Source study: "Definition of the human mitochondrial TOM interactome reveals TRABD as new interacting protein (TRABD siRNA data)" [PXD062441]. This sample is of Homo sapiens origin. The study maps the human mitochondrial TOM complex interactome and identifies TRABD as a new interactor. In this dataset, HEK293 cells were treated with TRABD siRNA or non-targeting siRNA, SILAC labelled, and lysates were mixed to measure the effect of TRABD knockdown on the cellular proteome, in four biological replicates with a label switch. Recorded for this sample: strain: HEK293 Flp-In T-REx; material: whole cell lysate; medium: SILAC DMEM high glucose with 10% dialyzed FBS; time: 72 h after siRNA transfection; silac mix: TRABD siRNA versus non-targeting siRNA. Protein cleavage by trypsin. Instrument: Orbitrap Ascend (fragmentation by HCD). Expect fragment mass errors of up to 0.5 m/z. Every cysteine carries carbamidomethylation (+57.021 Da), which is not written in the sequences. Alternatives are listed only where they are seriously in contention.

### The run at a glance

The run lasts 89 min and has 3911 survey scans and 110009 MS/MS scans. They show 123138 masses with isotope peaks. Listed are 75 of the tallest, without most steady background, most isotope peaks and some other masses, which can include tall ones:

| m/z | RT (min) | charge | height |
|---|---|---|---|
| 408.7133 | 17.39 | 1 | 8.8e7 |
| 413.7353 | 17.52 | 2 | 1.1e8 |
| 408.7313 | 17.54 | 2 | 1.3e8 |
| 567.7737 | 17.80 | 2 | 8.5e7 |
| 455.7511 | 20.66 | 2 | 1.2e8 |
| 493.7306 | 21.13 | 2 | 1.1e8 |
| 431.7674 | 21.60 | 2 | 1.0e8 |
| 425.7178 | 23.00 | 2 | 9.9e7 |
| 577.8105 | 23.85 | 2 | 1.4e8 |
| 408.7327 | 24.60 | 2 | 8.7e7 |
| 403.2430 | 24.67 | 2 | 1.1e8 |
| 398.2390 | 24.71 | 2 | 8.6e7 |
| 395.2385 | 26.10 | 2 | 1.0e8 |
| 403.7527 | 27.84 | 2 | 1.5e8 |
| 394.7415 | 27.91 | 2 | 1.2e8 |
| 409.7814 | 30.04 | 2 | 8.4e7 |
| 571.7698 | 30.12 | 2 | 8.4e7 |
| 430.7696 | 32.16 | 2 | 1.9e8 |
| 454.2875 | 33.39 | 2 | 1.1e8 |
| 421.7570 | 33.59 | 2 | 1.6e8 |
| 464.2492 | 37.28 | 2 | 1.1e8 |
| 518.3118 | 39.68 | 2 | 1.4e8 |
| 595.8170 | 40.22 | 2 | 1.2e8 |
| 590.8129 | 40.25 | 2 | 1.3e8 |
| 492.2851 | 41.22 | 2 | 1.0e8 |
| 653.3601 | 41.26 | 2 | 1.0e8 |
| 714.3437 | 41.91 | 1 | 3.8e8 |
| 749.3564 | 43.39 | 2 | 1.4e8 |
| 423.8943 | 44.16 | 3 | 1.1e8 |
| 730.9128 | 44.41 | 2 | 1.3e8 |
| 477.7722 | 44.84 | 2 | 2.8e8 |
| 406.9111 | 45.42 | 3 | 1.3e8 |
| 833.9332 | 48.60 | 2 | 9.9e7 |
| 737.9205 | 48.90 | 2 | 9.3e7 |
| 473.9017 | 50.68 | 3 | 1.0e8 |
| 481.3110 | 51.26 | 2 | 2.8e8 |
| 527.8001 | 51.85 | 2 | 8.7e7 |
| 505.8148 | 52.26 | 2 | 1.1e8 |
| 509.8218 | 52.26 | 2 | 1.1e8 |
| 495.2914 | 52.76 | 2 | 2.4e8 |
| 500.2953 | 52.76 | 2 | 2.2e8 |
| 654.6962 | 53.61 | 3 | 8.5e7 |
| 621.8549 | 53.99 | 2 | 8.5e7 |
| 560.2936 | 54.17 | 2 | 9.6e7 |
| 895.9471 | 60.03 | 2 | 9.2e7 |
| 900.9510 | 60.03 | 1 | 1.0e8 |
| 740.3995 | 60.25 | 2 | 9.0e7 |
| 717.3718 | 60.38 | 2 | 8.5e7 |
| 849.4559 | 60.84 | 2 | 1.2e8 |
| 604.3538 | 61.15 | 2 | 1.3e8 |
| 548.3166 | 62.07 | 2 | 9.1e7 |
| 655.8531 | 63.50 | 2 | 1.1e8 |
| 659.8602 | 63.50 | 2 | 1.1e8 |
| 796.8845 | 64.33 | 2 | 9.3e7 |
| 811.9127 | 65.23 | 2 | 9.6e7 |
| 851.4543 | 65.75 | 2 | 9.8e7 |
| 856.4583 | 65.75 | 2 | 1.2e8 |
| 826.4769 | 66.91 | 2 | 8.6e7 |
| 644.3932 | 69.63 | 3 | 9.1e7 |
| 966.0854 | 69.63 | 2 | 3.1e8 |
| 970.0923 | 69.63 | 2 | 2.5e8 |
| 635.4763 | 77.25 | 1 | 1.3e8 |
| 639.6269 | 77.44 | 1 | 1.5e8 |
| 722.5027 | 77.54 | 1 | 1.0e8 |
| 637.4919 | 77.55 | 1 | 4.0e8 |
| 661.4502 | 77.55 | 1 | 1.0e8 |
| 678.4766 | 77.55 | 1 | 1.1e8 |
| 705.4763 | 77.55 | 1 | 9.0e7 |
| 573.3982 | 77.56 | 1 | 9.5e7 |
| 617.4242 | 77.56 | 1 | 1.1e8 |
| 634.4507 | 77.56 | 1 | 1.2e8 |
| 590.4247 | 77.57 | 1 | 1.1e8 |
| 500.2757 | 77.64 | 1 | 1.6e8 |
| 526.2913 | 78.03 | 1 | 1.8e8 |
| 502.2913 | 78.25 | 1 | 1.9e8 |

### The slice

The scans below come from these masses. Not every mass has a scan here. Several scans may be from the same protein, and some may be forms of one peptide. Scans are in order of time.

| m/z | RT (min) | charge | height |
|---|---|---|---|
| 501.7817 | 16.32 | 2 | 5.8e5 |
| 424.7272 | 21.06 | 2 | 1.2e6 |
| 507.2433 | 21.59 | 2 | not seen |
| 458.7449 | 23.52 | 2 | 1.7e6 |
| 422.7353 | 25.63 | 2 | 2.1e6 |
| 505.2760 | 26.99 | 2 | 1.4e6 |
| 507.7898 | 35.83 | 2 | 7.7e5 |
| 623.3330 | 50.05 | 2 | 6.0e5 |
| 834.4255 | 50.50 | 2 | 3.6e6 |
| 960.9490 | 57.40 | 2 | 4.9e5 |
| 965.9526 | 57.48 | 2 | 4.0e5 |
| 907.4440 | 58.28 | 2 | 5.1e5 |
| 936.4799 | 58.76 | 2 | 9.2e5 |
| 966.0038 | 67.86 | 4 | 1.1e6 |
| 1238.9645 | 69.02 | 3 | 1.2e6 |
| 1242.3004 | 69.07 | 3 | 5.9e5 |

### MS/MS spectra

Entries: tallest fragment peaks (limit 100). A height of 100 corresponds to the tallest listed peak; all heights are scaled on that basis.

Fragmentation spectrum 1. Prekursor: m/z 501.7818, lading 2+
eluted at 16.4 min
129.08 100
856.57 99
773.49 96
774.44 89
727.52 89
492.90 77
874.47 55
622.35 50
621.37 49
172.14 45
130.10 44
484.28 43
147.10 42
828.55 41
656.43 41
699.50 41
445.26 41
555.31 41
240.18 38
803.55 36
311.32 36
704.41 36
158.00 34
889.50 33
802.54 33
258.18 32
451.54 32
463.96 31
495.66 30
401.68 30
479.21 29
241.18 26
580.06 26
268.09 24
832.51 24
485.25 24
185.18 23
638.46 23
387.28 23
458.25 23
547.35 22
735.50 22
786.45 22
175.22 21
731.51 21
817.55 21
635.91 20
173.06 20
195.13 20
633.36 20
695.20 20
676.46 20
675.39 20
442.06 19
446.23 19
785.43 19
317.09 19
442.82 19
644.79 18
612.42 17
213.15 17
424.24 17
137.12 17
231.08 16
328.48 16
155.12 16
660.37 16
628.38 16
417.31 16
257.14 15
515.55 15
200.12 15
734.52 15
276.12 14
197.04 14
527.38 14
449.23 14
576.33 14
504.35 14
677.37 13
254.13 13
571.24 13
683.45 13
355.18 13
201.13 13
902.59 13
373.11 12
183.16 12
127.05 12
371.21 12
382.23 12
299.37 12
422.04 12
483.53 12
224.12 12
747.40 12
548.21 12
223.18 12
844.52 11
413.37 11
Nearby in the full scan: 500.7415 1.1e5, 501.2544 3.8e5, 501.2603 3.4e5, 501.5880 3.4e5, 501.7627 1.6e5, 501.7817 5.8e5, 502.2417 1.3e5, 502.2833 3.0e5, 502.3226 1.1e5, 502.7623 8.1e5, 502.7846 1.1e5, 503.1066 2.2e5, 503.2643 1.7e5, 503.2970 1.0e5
Proposed peptides:
#1 QAKKEAAEK, very strong
From: Guanylate-binding protein 7 (GBP7, Q8N8V2)
Peak annotations: {"147.10": "y_1", "172.14": "a_2", "183.16": "b_2-NH3", "200.12": "b_2", "276.12": "y_2", "492.90": "parent-H2O++", "547.35": "y_5", "638.46": "b_6-H2O", "656.43": "b_6", "675.39": "y_6", "727.52": "b_7", "803.55": "y_7", "856.57": "b_8", "874.47": "y_8"}

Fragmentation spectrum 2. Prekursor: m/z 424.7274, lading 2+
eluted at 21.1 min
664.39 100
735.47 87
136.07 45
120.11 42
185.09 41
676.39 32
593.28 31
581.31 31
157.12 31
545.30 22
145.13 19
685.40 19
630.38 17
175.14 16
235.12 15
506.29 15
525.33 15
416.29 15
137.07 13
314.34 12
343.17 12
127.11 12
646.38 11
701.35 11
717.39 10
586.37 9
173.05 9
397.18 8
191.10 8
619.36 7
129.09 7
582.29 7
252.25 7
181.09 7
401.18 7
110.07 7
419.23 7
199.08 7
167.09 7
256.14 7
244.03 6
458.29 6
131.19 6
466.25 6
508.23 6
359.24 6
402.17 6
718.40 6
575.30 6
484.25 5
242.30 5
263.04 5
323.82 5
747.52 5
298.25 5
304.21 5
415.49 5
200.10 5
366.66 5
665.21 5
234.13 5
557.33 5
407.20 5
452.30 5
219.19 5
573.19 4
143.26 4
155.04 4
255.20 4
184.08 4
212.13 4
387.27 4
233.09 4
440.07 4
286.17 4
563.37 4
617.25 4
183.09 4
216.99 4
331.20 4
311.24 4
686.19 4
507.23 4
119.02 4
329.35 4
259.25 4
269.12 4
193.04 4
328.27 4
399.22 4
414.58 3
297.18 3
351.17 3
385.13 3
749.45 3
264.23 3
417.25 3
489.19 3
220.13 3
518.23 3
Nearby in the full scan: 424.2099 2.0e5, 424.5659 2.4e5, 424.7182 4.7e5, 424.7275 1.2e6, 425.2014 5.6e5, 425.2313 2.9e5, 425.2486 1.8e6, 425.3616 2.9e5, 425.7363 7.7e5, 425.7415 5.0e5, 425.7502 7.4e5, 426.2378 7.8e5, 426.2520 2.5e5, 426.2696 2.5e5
Proposed peptides:
#1 IAASSSFR[+10.0083], very strong
From: Endophilin-A2 (SH3GL1, Q99961)
Peak annotations: {"120.11": "imm(F)", "157.12": "a_2", "185.09": "y_1 or b_2", "256.14": "b_3", "343.17": "b_4", "419.23": "y_3", "506.29": "y_4", "507.23": "y_4 isotope", "575.30": "y_5-H2O", "593.28": "y_5", "646.38": "b_7-H2O or y_6-H2O", "664.39": "y_6", "665.21": "y_6 isotope", "717.39": "y_7-H2O", "735.47": "y_7"}

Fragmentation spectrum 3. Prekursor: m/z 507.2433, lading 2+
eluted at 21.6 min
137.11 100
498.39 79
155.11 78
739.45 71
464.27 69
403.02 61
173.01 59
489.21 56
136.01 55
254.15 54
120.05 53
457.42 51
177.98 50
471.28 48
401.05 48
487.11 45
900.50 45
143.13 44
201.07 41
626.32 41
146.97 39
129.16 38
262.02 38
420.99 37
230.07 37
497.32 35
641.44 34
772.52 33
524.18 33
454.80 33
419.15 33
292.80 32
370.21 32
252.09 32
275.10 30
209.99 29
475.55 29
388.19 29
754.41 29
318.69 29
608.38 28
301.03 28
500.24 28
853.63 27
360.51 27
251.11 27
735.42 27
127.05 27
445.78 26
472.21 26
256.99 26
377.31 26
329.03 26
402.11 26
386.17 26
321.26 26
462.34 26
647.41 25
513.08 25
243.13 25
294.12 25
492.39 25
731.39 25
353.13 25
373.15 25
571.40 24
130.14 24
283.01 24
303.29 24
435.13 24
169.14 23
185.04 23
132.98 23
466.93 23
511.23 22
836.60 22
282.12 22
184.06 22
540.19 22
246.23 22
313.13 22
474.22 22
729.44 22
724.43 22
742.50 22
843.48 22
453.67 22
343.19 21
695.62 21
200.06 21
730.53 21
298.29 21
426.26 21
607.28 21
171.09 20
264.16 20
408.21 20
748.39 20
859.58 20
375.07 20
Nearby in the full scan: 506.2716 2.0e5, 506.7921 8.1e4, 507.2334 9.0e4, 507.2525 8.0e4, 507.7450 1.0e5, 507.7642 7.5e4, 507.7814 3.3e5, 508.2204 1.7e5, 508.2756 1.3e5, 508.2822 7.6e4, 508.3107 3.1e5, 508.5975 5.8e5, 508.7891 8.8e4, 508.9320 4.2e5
Proposed peptides:
#1 CNLEDQVK[+8.0142], very strong
From: Transport and Golgi organization protein 1 homolog (MIA3, Q5JRA6)
Peak annotations: {"132.98": "a_1", "137.11": "y_1-H2O", "155.11": "y_1", "254.15": "y_2", "256.99": "b_2-H2O", "275.10": "b_2", "370.21": "y_6++ or b_3-H2O", "388.19": "b_3", "497.32": "y_4", "498.39": "parent-H2O++", "500.24": "b_4-NH3", "626.32": "y_5", "739.45": "y_6", "853.63": "y_7"}

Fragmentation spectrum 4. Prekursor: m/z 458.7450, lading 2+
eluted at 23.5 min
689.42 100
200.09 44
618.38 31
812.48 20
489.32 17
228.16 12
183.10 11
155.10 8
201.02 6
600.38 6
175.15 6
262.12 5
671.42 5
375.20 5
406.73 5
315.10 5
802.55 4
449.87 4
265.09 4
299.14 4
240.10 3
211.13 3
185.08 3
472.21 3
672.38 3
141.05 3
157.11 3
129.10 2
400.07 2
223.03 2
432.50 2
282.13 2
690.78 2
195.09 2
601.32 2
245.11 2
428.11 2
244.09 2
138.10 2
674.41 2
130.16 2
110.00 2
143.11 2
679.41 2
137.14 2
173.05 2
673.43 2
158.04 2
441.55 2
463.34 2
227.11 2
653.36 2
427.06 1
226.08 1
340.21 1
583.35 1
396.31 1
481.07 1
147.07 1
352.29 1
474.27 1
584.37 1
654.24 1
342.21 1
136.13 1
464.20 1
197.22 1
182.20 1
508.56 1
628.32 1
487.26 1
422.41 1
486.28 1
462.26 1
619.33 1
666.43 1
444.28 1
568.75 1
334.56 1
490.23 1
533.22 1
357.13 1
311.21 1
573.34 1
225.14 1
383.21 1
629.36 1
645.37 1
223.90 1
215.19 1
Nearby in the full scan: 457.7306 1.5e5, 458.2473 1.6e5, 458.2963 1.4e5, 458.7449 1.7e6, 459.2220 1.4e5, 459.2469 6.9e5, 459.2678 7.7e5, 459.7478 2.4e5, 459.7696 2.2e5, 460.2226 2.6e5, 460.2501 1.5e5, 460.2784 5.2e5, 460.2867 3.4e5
Proposed peptides:
#1 NLAENISR, very strong
From: Glycogen phosphorylase, liver form (PYGL, P06737) (or a close relative)
Peak annotations: {"157.11": "y_1-H2O", "175.15": "y_1", "200.09": "a_2", "211.13": "b_2-NH3", "228.16": "b_2", "262.12": "y_2", "282.13": "b_3-NH3", "299.14": "b_3", "375.20": "y_3", "449.87": "parent-H2O++", "472.21": "y_4-NH3", "489.32": "y_4", "490.23": "y_4 isotope", "600.38": "y_5-H2O", "618.38": "y_5", "619.33": "y_5 isotope", "671.42": "y_6-H2O", "689.42": "y_6", "802.55": "y_7"}

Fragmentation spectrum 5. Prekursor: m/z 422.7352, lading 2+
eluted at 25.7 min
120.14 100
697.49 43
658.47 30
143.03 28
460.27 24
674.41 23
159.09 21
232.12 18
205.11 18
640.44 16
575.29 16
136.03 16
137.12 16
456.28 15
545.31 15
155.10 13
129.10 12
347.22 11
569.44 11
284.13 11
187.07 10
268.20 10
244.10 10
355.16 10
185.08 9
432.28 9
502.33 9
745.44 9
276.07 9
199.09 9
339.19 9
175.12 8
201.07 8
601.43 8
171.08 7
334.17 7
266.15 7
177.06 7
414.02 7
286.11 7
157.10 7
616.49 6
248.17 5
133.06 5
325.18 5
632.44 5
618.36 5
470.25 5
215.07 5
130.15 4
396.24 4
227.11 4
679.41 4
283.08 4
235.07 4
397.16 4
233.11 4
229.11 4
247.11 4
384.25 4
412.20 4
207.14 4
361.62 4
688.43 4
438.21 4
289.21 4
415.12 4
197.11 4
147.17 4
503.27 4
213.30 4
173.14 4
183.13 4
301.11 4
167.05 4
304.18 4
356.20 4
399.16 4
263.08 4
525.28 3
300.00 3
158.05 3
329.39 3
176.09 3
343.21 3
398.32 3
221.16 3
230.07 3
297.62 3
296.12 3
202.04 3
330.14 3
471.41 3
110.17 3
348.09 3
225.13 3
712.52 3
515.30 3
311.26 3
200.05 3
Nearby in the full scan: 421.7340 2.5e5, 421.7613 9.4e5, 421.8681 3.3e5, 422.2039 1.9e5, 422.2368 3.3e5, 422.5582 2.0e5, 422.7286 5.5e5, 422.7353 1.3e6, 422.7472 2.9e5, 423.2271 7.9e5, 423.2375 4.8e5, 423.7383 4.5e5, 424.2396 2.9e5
Proposed peptides:
#1 FGALTAEK[+8.0142], very strong
From: Acyl-protein thioesterase 2 (LYPLA2, O95372)
Peak annotations: {"155.10": "y_1", "187.07": "b_2-H2O", "205.11": "b_2", "248.17": "a_3", "276.07": "b_3", "284.13": "y_2", "355.16": "y_3", "356.20": "y_3 isotope", "438.21": "y_4-H2O", "456.28": "y_4", "569.44": "y_5", "640.44": "y_6", "679.41": "y_7-H2O", "697.49": "y_7"}

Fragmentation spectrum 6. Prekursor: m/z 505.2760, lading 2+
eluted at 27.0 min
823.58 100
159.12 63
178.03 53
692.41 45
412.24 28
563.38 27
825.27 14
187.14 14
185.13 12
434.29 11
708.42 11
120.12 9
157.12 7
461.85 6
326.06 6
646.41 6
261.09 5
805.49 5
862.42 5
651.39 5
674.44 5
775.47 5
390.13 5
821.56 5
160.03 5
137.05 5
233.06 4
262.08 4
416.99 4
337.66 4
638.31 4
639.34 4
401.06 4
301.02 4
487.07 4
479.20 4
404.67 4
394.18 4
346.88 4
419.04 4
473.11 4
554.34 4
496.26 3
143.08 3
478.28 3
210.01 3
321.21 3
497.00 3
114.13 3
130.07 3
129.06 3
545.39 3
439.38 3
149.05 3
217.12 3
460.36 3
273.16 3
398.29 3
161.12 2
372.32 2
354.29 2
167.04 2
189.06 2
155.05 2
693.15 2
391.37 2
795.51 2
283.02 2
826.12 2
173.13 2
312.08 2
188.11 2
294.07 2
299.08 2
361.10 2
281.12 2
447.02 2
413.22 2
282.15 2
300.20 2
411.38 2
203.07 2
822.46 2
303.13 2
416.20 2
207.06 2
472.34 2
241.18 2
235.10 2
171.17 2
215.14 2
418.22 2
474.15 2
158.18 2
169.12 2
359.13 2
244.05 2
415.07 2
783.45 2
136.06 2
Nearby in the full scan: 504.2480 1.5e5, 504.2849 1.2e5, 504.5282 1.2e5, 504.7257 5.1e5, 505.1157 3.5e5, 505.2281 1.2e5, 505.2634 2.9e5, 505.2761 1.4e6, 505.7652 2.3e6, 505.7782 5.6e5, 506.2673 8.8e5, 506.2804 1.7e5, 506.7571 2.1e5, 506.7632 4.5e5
Proposed peptides:
#1 SVMEELK[+8.0142]R[+10.0083], very strong
From: Protein mago nashi homolog 2 (MAGOHB, Q96A72) (or a close relative)
Peak annotations: {"159.12": "a_2", "185.13": "y_1", "187.14": "b_2", "321.21": "y_2", "412.24": "y_6++", "434.29": "y_3", "545.39": "y_4-H2O", "563.38": "y_4", "674.44": "y_5-H2O", "692.41": "y_5", "805.49": "y_6-H2O", "823.58": "y_6", "825.27": "b_7", "826.12": "b_7 isotope"}

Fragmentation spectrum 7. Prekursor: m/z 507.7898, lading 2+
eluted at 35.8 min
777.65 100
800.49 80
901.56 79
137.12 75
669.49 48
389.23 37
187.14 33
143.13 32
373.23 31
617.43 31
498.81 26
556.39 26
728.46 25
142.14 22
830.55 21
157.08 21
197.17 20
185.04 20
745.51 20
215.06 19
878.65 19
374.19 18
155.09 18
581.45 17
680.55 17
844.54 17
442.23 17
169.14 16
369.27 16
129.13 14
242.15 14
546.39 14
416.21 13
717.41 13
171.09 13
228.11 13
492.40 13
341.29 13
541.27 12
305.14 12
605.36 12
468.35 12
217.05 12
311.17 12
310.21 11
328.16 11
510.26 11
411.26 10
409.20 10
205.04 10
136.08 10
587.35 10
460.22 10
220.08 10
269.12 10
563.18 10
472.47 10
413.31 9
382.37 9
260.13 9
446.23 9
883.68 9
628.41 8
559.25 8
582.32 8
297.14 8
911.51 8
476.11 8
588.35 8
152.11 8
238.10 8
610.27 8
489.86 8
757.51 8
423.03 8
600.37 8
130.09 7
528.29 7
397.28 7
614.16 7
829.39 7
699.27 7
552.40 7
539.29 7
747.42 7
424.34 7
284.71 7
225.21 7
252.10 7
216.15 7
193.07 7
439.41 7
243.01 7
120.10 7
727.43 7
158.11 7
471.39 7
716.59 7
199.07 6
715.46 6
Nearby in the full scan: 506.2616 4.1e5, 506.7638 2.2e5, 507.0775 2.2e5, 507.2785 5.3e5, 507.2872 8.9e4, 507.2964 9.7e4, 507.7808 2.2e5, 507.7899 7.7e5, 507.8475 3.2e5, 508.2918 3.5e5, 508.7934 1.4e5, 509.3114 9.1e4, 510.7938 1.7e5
Proposed peptides:
#1 LTMLNTVSK[+8.0142], very strong
From: Endophilin-A2 (SH3GL1, Q99961)
Peak annotations: {"137.12": "y_1-H2O", "155.09": "y_1", "187.14": "a_2", "197.17": "b_2-H2O", "215.06": "b_2", "225.21": "y_2-NH3", "242.15": "y_2", "328.16": "b_3-H2O", "341.29": "y_3", "424.34": "y_4-H2O", "442.23": "y_4", "498.81": "parent-H2O++", "539.29": "y_5-NH3", "556.39": "y_5", "669.49": "y_6", "800.49": "y_7", "901.56": "y_8"}

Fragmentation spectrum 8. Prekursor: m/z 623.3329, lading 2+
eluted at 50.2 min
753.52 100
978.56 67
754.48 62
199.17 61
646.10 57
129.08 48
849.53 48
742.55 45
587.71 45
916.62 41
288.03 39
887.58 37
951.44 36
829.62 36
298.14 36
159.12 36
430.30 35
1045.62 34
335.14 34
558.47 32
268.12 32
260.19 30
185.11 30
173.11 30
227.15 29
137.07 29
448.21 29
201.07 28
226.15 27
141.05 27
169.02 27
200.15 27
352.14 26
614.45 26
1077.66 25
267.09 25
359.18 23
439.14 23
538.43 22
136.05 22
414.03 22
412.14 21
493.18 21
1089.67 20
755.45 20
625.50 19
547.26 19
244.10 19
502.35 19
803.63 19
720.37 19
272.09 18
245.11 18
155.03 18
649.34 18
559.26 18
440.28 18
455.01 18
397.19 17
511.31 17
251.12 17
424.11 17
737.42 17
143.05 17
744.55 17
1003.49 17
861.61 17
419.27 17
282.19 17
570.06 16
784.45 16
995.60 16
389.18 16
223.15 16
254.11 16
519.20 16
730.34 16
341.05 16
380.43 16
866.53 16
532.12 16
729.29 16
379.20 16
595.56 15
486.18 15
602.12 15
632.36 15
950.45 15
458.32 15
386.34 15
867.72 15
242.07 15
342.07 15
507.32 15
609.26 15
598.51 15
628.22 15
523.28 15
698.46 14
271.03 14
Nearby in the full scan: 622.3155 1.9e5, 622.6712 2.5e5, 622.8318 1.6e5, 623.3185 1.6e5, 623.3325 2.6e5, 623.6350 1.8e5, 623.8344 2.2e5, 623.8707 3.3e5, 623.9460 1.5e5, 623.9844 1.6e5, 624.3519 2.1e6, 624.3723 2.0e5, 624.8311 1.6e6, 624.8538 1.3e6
Proposed peptides:
#1 APVEEAFLYAK[+8.0142], very strong
From: Xaa-Pro aminopeptidase 3 (XPNPEP3, Q9NQH7)
Peak annotations: {"136.05": "imm(Y)", "137.07": "y_1-H2O", "141.05": "a_2", "155.03": "y_1", "169.02": "b_2", "226.15": "y_2", "268.12": "b_3", "379.20": "b_4-H2O", "389.18": "y_3", "397.19": "b_4", "502.35": "y_4", "614.45": "parent-H2O++", "649.34": "y_5", "720.37": "y_6", "744.55": "b_7", "849.53": "y_7", "978.56": "y_8", "1077.66": "y_9"}

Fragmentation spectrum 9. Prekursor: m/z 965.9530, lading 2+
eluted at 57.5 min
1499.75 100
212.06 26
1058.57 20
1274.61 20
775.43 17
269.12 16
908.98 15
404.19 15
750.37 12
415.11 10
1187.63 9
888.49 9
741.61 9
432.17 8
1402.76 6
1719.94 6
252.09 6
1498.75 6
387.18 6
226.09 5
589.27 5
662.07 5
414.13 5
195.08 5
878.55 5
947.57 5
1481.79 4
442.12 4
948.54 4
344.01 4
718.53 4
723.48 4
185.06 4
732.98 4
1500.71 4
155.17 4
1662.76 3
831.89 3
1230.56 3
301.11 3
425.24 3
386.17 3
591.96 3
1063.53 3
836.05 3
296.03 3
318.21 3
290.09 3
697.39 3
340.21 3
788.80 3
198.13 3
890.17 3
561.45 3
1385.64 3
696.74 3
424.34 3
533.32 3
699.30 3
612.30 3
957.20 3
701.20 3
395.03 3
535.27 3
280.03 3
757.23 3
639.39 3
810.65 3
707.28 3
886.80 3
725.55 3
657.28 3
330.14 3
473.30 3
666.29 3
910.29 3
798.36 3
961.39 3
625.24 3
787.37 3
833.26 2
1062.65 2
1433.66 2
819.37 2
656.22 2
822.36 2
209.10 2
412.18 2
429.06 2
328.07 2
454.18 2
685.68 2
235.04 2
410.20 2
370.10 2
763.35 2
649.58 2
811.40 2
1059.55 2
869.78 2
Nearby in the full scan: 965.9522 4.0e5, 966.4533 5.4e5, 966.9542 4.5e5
Proposed peptides:
#1 NPGYPQSEGLLGECMIR[+10.0083], very strong
From: Endophilin-A2 (SH3GL1, Q99961)
Peak annotations: {"185.06": "y_1", "195.08": "b_2-NH3", "212.06": "b_2", "252.09": "b_3-NH3", "269.12": "b_3", "404.19": "a_4", "414.13": "b_4-H2O", "415.11": "b_4-NH3", "432.17": "b_4", "589.27": "y_4", "639.39": "b_6-H2O", "657.28": "b_6", "741.61": "y_13-H2O++", "750.37": "y_13++", "775.43": "y_6", "831.89": "y_14++", "888.49": "y_7", "908.98": "y_16++", "1058.57": "y_9", "1059.55": "y_9 isotope", "1187.63": "y_10", "1274.61": "y_11", "1385.64": "y_12-NH3", "1402.76": "y_12", "1481.79": "y_13-H2O", "1499.75": "y_13", "1500.71": "y_13 isotope", "1662.76": "y_14", "1719.94": "y_15"}

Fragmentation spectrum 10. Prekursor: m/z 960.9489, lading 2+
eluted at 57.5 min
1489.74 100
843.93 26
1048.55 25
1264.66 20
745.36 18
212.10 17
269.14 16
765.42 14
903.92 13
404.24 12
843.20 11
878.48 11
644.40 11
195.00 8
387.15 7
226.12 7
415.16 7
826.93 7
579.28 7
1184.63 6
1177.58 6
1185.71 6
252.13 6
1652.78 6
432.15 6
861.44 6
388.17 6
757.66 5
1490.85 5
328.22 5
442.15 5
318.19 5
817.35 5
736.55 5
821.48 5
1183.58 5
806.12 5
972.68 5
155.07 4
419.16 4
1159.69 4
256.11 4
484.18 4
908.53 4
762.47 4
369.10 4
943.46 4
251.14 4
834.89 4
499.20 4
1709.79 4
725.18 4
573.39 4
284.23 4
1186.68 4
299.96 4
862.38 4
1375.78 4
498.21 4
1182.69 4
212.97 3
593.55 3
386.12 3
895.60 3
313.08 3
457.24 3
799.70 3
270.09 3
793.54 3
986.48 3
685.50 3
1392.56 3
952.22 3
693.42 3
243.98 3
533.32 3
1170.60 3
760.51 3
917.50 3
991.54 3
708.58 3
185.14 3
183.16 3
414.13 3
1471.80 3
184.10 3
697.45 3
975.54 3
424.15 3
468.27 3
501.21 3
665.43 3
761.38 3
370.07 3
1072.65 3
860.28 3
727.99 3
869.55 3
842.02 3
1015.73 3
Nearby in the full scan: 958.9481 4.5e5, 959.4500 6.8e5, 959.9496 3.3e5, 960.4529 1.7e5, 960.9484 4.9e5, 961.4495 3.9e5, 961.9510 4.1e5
Against scan 9, the neutral mass is about 10.01 Da lighter. Shared peaks include scan 9's b_2, b_3 and b_4. Moved by the same mass: scan 9's y_4 to 579.28, y_6 to 765.42, y_7 to 878.48, y_9 to 1048.55, y_10 to 1177.58.
Proposed peptides:
#1 NPGYPQSEGLLGECMIR, very strong
From: Endophilin-A2 (SH3GL1, Q99961)
Peak annotations: {"195.00": "b_2-NH3", "212.10": "b_2", "251.14": "b_3-H2O", "252.13": "b_3-NH3", "269.14": "b_3", "404.24": "a_4", "414.13": "b_4-H2O", "415.16": "b_4-NH3", "419.16": "y_3", "432.15": "b_4", "501.21": "a_5", "579.28": "y_4", "745.36": "y_13++", "765.42": "y_6", "826.93": "y_14++", "861.44": "y_7-NH3", "862.38": "y_7-NH3 isotope", "878.48": "y_7", "903.92": "y_16++", "991.54": "y_8", "1048.55": "y_9", "1177.58": "y_10", "1264.66": "y_11", "1471.80": "y_13-H2O", "1489.74": "y_13", "1490.85": "y_13 isotope", "1652.78": "y_14", "1709.79": "y_15"}

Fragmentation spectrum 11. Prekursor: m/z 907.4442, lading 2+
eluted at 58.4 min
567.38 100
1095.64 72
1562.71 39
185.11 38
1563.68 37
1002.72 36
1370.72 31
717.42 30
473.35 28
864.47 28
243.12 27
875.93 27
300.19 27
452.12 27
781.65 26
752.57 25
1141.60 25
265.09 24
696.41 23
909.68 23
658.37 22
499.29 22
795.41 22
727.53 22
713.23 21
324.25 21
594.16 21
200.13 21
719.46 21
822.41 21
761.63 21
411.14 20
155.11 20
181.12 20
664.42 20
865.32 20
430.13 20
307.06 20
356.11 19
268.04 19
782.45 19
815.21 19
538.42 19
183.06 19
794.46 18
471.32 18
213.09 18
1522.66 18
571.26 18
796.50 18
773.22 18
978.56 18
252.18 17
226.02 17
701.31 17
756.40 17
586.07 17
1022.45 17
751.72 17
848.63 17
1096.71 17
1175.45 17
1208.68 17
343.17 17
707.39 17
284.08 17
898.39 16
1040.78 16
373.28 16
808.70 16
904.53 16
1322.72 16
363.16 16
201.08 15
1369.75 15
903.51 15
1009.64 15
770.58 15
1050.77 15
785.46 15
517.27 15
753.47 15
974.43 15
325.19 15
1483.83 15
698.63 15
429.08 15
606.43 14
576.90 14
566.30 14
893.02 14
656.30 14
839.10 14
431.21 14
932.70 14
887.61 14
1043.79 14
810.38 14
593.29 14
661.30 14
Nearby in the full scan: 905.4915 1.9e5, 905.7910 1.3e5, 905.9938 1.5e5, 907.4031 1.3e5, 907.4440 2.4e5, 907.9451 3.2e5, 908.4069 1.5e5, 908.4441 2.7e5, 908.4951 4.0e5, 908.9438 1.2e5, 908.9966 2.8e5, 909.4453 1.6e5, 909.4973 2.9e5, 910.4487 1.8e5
Proposed peptides:
#1 EYAQNIWNVEPSDLK[+8.0142], very strong
From: Glycogen phosphorylase, liver form (PYGL, P06737)
Peak annotations: {"155.11": "y_1", "265.09": "a_2", "567.38": "y_5", "606.43": "b_5", "696.41": "y_6", "701.31": "b_6-H2O", "719.46": "b_6", "761.63": "y_13++", "795.41": "y_7", "898.39": "parent-H2O++", "1095.64": "y_9", "1096.71": "y_9 isotope", "1208.68": "y_10", "1322.72": "y_11"}

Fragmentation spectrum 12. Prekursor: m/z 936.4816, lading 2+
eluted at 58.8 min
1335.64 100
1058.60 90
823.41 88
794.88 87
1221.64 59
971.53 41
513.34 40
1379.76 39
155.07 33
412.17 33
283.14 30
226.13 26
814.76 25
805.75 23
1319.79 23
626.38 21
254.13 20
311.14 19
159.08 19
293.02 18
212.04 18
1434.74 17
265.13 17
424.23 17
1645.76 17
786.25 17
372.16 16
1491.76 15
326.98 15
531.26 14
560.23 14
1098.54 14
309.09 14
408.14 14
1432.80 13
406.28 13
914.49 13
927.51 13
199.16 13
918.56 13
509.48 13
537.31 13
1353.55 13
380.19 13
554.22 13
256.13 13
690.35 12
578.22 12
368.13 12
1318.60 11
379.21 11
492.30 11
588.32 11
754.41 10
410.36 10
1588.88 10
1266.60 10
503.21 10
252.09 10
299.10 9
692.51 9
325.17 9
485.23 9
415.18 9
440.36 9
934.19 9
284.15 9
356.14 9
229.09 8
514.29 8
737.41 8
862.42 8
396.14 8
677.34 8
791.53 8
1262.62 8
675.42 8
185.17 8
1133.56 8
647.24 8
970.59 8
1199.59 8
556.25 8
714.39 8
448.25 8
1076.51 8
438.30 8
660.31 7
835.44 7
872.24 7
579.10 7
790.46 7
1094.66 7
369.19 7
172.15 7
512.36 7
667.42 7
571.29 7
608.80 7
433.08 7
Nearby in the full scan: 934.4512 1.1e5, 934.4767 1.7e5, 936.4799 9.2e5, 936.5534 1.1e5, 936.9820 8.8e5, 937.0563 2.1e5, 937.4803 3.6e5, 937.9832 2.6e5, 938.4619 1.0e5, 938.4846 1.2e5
Proposed peptides:
#1 LLGPGVNYSGCQITWAK[+8.0142], very strong
From: Signal transducer and activator of transcription 3 (STAT3, P40763)
Peak annotations: {"155.07": "y_1", "159.08": "imm(W)", "199.16": "a_2", "226.13": "y_2", "410.36": "a_5", "412.17": "y_3", "438.30": "b_5", "513.34": "y_4", "514.29": "y_4 isotope", "537.31": "b_6", "626.38": "y_5", "737.41": "y_6-NH3 or y_13-H2O++", "754.41": "y_6", "794.88": "y_14++", "823.41": "y_15++", "914.49": "y_7", "927.51": "parent-H2O++", "971.53": "y_8", "1058.60": "y_9", "1221.64": "y_10", "1318.60": "y_11-NH3", "1335.64": "y_11", "1432.80": "a_14", "1434.74": "y_12", "1491.76": "y_13", "1588.88": "y_14", "1645.76": "y_15"}

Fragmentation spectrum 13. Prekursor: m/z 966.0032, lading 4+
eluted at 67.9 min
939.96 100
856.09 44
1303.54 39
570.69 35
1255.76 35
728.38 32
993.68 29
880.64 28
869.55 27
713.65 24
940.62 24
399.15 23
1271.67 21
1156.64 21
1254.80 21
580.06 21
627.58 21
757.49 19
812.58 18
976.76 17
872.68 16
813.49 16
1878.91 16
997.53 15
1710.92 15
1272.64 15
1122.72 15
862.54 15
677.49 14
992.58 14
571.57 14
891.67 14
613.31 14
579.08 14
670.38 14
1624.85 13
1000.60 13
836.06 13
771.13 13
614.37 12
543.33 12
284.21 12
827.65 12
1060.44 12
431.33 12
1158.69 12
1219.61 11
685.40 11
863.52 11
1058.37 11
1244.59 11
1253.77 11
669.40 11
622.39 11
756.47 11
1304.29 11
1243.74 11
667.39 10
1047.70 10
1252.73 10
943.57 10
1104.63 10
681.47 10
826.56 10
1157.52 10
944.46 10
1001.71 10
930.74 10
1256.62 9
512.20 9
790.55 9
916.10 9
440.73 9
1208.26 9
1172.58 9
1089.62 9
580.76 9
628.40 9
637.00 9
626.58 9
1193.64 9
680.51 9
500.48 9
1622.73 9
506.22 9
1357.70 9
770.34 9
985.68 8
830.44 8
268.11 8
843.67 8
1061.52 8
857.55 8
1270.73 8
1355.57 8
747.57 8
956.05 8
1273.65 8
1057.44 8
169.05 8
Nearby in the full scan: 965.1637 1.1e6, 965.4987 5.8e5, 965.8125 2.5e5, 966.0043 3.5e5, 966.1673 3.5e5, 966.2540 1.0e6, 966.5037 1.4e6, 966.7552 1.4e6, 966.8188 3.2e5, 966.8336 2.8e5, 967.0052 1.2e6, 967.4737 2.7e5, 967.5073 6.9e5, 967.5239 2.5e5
Proposed peptides:
#1 K[+8.0142]GSITSVQAIYVPADDLTDPAPATTFAHLDATTVLSR[+10.0083], very strong
From: ATP synthase F(1) complex subunit beta, mitochondrial (ATP5F1B, P06576)
Peak annotations: {"440.73": "b_9++", "579.08": "b_11++", "669.40": "y_6-NH3", "681.47": "b_7", "757.49": "y_7", "827.65": "b_16++", "856.09": "y_16++", "862.54": "b_9-H2O", "872.68": "y_8", "880.64": "b_9", "891.67": "y_17++", "939.96": "y_18++", "985.68": "y_9", "993.68": "b_10", "997.53": "y_19++ or b_29+++", "1104.63": "y_21++ or y_10-H2O", "1122.72": "y_10", "1156.64": "b_11", "1157.52": "b_11 isotope", "1193.64": "y_11", "1219.61": "y_23++", "1255.76": "b_12", "1256.62": "b_12 isotope", "1303.54": "y_25++", "1710.92": "y_16", "1878.91": "y_18"}

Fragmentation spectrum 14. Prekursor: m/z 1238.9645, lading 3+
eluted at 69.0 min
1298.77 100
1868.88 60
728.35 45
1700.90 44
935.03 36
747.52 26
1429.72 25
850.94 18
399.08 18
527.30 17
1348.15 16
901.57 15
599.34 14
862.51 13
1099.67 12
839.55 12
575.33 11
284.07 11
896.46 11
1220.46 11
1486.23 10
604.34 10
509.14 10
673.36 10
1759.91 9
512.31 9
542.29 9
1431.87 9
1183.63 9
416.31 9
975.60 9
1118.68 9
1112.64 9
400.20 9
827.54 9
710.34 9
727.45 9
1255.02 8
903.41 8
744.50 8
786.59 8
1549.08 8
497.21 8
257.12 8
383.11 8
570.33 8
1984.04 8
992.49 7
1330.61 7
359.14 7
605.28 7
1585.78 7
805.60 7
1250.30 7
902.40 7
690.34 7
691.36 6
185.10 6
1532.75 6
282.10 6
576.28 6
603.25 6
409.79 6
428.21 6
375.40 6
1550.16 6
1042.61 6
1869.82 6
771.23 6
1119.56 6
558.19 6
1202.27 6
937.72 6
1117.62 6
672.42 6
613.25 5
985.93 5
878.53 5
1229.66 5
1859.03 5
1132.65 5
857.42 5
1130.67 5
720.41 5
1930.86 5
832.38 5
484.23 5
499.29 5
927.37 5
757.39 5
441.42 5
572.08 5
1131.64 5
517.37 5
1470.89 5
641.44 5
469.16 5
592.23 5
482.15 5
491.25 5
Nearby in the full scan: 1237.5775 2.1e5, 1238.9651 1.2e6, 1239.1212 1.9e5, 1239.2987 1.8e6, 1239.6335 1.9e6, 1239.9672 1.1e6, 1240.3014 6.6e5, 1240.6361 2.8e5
Proposed peptides:
#1 GSITSVQAIYVPADDLTDPAPATTFAHLDATTVLSR, very strong
From: ATP synthase F(1) complex subunit beta, mitochondrial (ATP5F1B, P06576)
Peak annotations: {"359.14": "b_4", "428.21": "b_5-H2O", "527.30": "b_6-H2O", "575.33": "y_5", "673.36": "b_7", "727.45": "b_8-NH3 or y_21-H2O+++", "744.50": "b_8", "747.52": "y_7", "839.55": "b_9-H2O", "850.94": "y_16++", "857.42": "b_9", "862.51": "y_8", "935.03": "y_18++", "975.60": "y_9", "1099.67": "y_21++", "1112.64": "y_10", "1183.63": "y_11", "1250.30": "y_24++", "1298.77": "y_25++", "1330.61": "y_12", "1348.15": "y_26++", "1429.72": "y_27++", "1431.87": "y_13", "1486.23": "y_28++", "1532.75": "y_14", "1700.90": "y_16", "1868.88": "y_18", "1869.82": "y_18 isotope", "1984.04": "y_19"}

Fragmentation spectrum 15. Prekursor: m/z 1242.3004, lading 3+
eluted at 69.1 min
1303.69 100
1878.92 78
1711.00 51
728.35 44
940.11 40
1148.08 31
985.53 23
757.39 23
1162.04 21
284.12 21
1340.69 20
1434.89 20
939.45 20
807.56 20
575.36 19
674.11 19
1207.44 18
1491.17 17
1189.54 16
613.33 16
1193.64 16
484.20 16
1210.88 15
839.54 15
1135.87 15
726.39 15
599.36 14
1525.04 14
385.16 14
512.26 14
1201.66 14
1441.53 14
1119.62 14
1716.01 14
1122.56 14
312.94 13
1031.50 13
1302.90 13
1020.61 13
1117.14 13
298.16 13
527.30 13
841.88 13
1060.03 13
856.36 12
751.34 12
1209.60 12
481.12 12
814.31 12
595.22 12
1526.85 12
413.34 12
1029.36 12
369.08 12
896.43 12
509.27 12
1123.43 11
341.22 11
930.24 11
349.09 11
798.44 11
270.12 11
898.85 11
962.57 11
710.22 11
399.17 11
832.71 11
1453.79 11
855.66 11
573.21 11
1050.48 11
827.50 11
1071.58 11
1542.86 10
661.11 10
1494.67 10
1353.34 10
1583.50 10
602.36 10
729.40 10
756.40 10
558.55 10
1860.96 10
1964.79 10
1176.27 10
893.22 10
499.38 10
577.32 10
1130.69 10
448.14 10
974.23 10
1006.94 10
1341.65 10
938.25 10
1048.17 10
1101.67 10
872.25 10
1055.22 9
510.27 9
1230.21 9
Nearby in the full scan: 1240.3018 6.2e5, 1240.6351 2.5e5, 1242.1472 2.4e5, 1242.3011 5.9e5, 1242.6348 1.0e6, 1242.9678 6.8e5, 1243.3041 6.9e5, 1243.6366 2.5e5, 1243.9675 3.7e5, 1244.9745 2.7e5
Relative to scan 14, the neutral mass is about 10.01 Da heavier. Shifted by that mass: scan 14's y_7 to 757.39, y_9 to 985.53, y_10 to 1122.56, y_11 to 1193.64, y_12 to 1340.69.
Proposed peptides:
#1 GSITSVQAIYVPADDLTDPAPATTFAHLDATTVLSR[+10.0083], very strong
From: ATP synthase F(1) complex subunit beta, mitochondrial (ATP5F1B, P06576)
Peak annotations: {"385.16": "y_3", "484.20": "y_4", "527.30": "b_6-H2O", "726.39": "b_8-H2O", "757.39": "y_7", "807.56": "y_15++ or y_23-H2O+++", "940.11": "y_18++", "985.53": "y_9", "1020.61": "b_10", "1048.17": "y_20++", "1119.62": "b_11", "1122.56": "y_10", "1123.43": "y_10 isotope", "1162.04": "y_22++", "1193.64": "y_11", "1303.69": "y_25++", "1340.69": "y_12", "1341.65": "y_12 isotope", "1353.34": "y_26++", "1434.89": "y_27++", "1491.17": "y_28++", "1526.85": "y_29++", "1542.86": "y_14", "1711.00": "y_16", "1860.96": "y_18-H2O", "1878.92": "y_18"}

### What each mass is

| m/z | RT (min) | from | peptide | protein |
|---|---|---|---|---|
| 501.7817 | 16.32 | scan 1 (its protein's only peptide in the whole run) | QAKKEAAEK | GBP7 (rests on one peptide) |
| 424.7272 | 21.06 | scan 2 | IAASSSFR[+10.0083] | SH3GL1 |
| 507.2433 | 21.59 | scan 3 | CNLEDQVK[+8.0142] | MIA3 |
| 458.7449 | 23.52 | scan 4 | NLAENISR | PYGL (or a close relative) |
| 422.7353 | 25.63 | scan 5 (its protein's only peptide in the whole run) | FGALTAEK[+8.0142] | LYPLA2 (rests on one peptide) |
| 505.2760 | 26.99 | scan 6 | SVMEELK[+8.0142]R[+10.0083] | MAGOHB (or a close relative) |
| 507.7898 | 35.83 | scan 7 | LTMLNTVSK[+8.0142] | SH3GL1 |
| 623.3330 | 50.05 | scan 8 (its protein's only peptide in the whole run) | APVEEAFLYAK[+8.0142] | XPNPEP3 (rests on one peptide) |
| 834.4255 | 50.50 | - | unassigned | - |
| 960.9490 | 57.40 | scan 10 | NPGYPQSEGLLGECMIR | SH3GL1 |
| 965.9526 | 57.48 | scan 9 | NPGYPQSEGLLGECMIR[+10.0083] | SH3GL1 |
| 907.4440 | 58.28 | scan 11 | EYAQNIWNVEPSDLK[+8.0142] | PYGL |
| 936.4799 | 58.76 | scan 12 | LLGPGVNYSGCQITWAK[+8.0142] | STAT3 |
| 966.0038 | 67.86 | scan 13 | K[+8.0142]GSITSVQAIYVPADDLTDPAPATTFAHLDATTVLSR[+10.0083] | ATP5F1B |
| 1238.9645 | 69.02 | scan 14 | GSITSVQAIYVPADDLTDPAPATTFAHLDATTVLSR | ATP5F1B |
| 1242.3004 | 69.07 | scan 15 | GSITSVQAIYVPADDLTDPAPATTFAHLDATTVLSR[+10.0083] | ATP5F1B |

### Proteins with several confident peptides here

- Scans 2, 7, 9 and 10: 3 peptides of Endophilin-A2 (SH3GL1, Q99961). These scans cover residues 68-76, 83-99 and 283-290 of its 368 residues.
- Scans 4 and 11: 2 peptides of Glycogen phosphorylase, liver form (PYGL, P06737). These scans cover residues 271-278 and 820-834 of its 847 residues. 1 of the peptides could also come from a close relative.
- Scans 13, 14 and 15: 2 peptides of ATP synthase F(1) complex subunit beta, mitochondrial (ATP5F1B, P06576). These scans cover residues 351-387 of its 529 residues.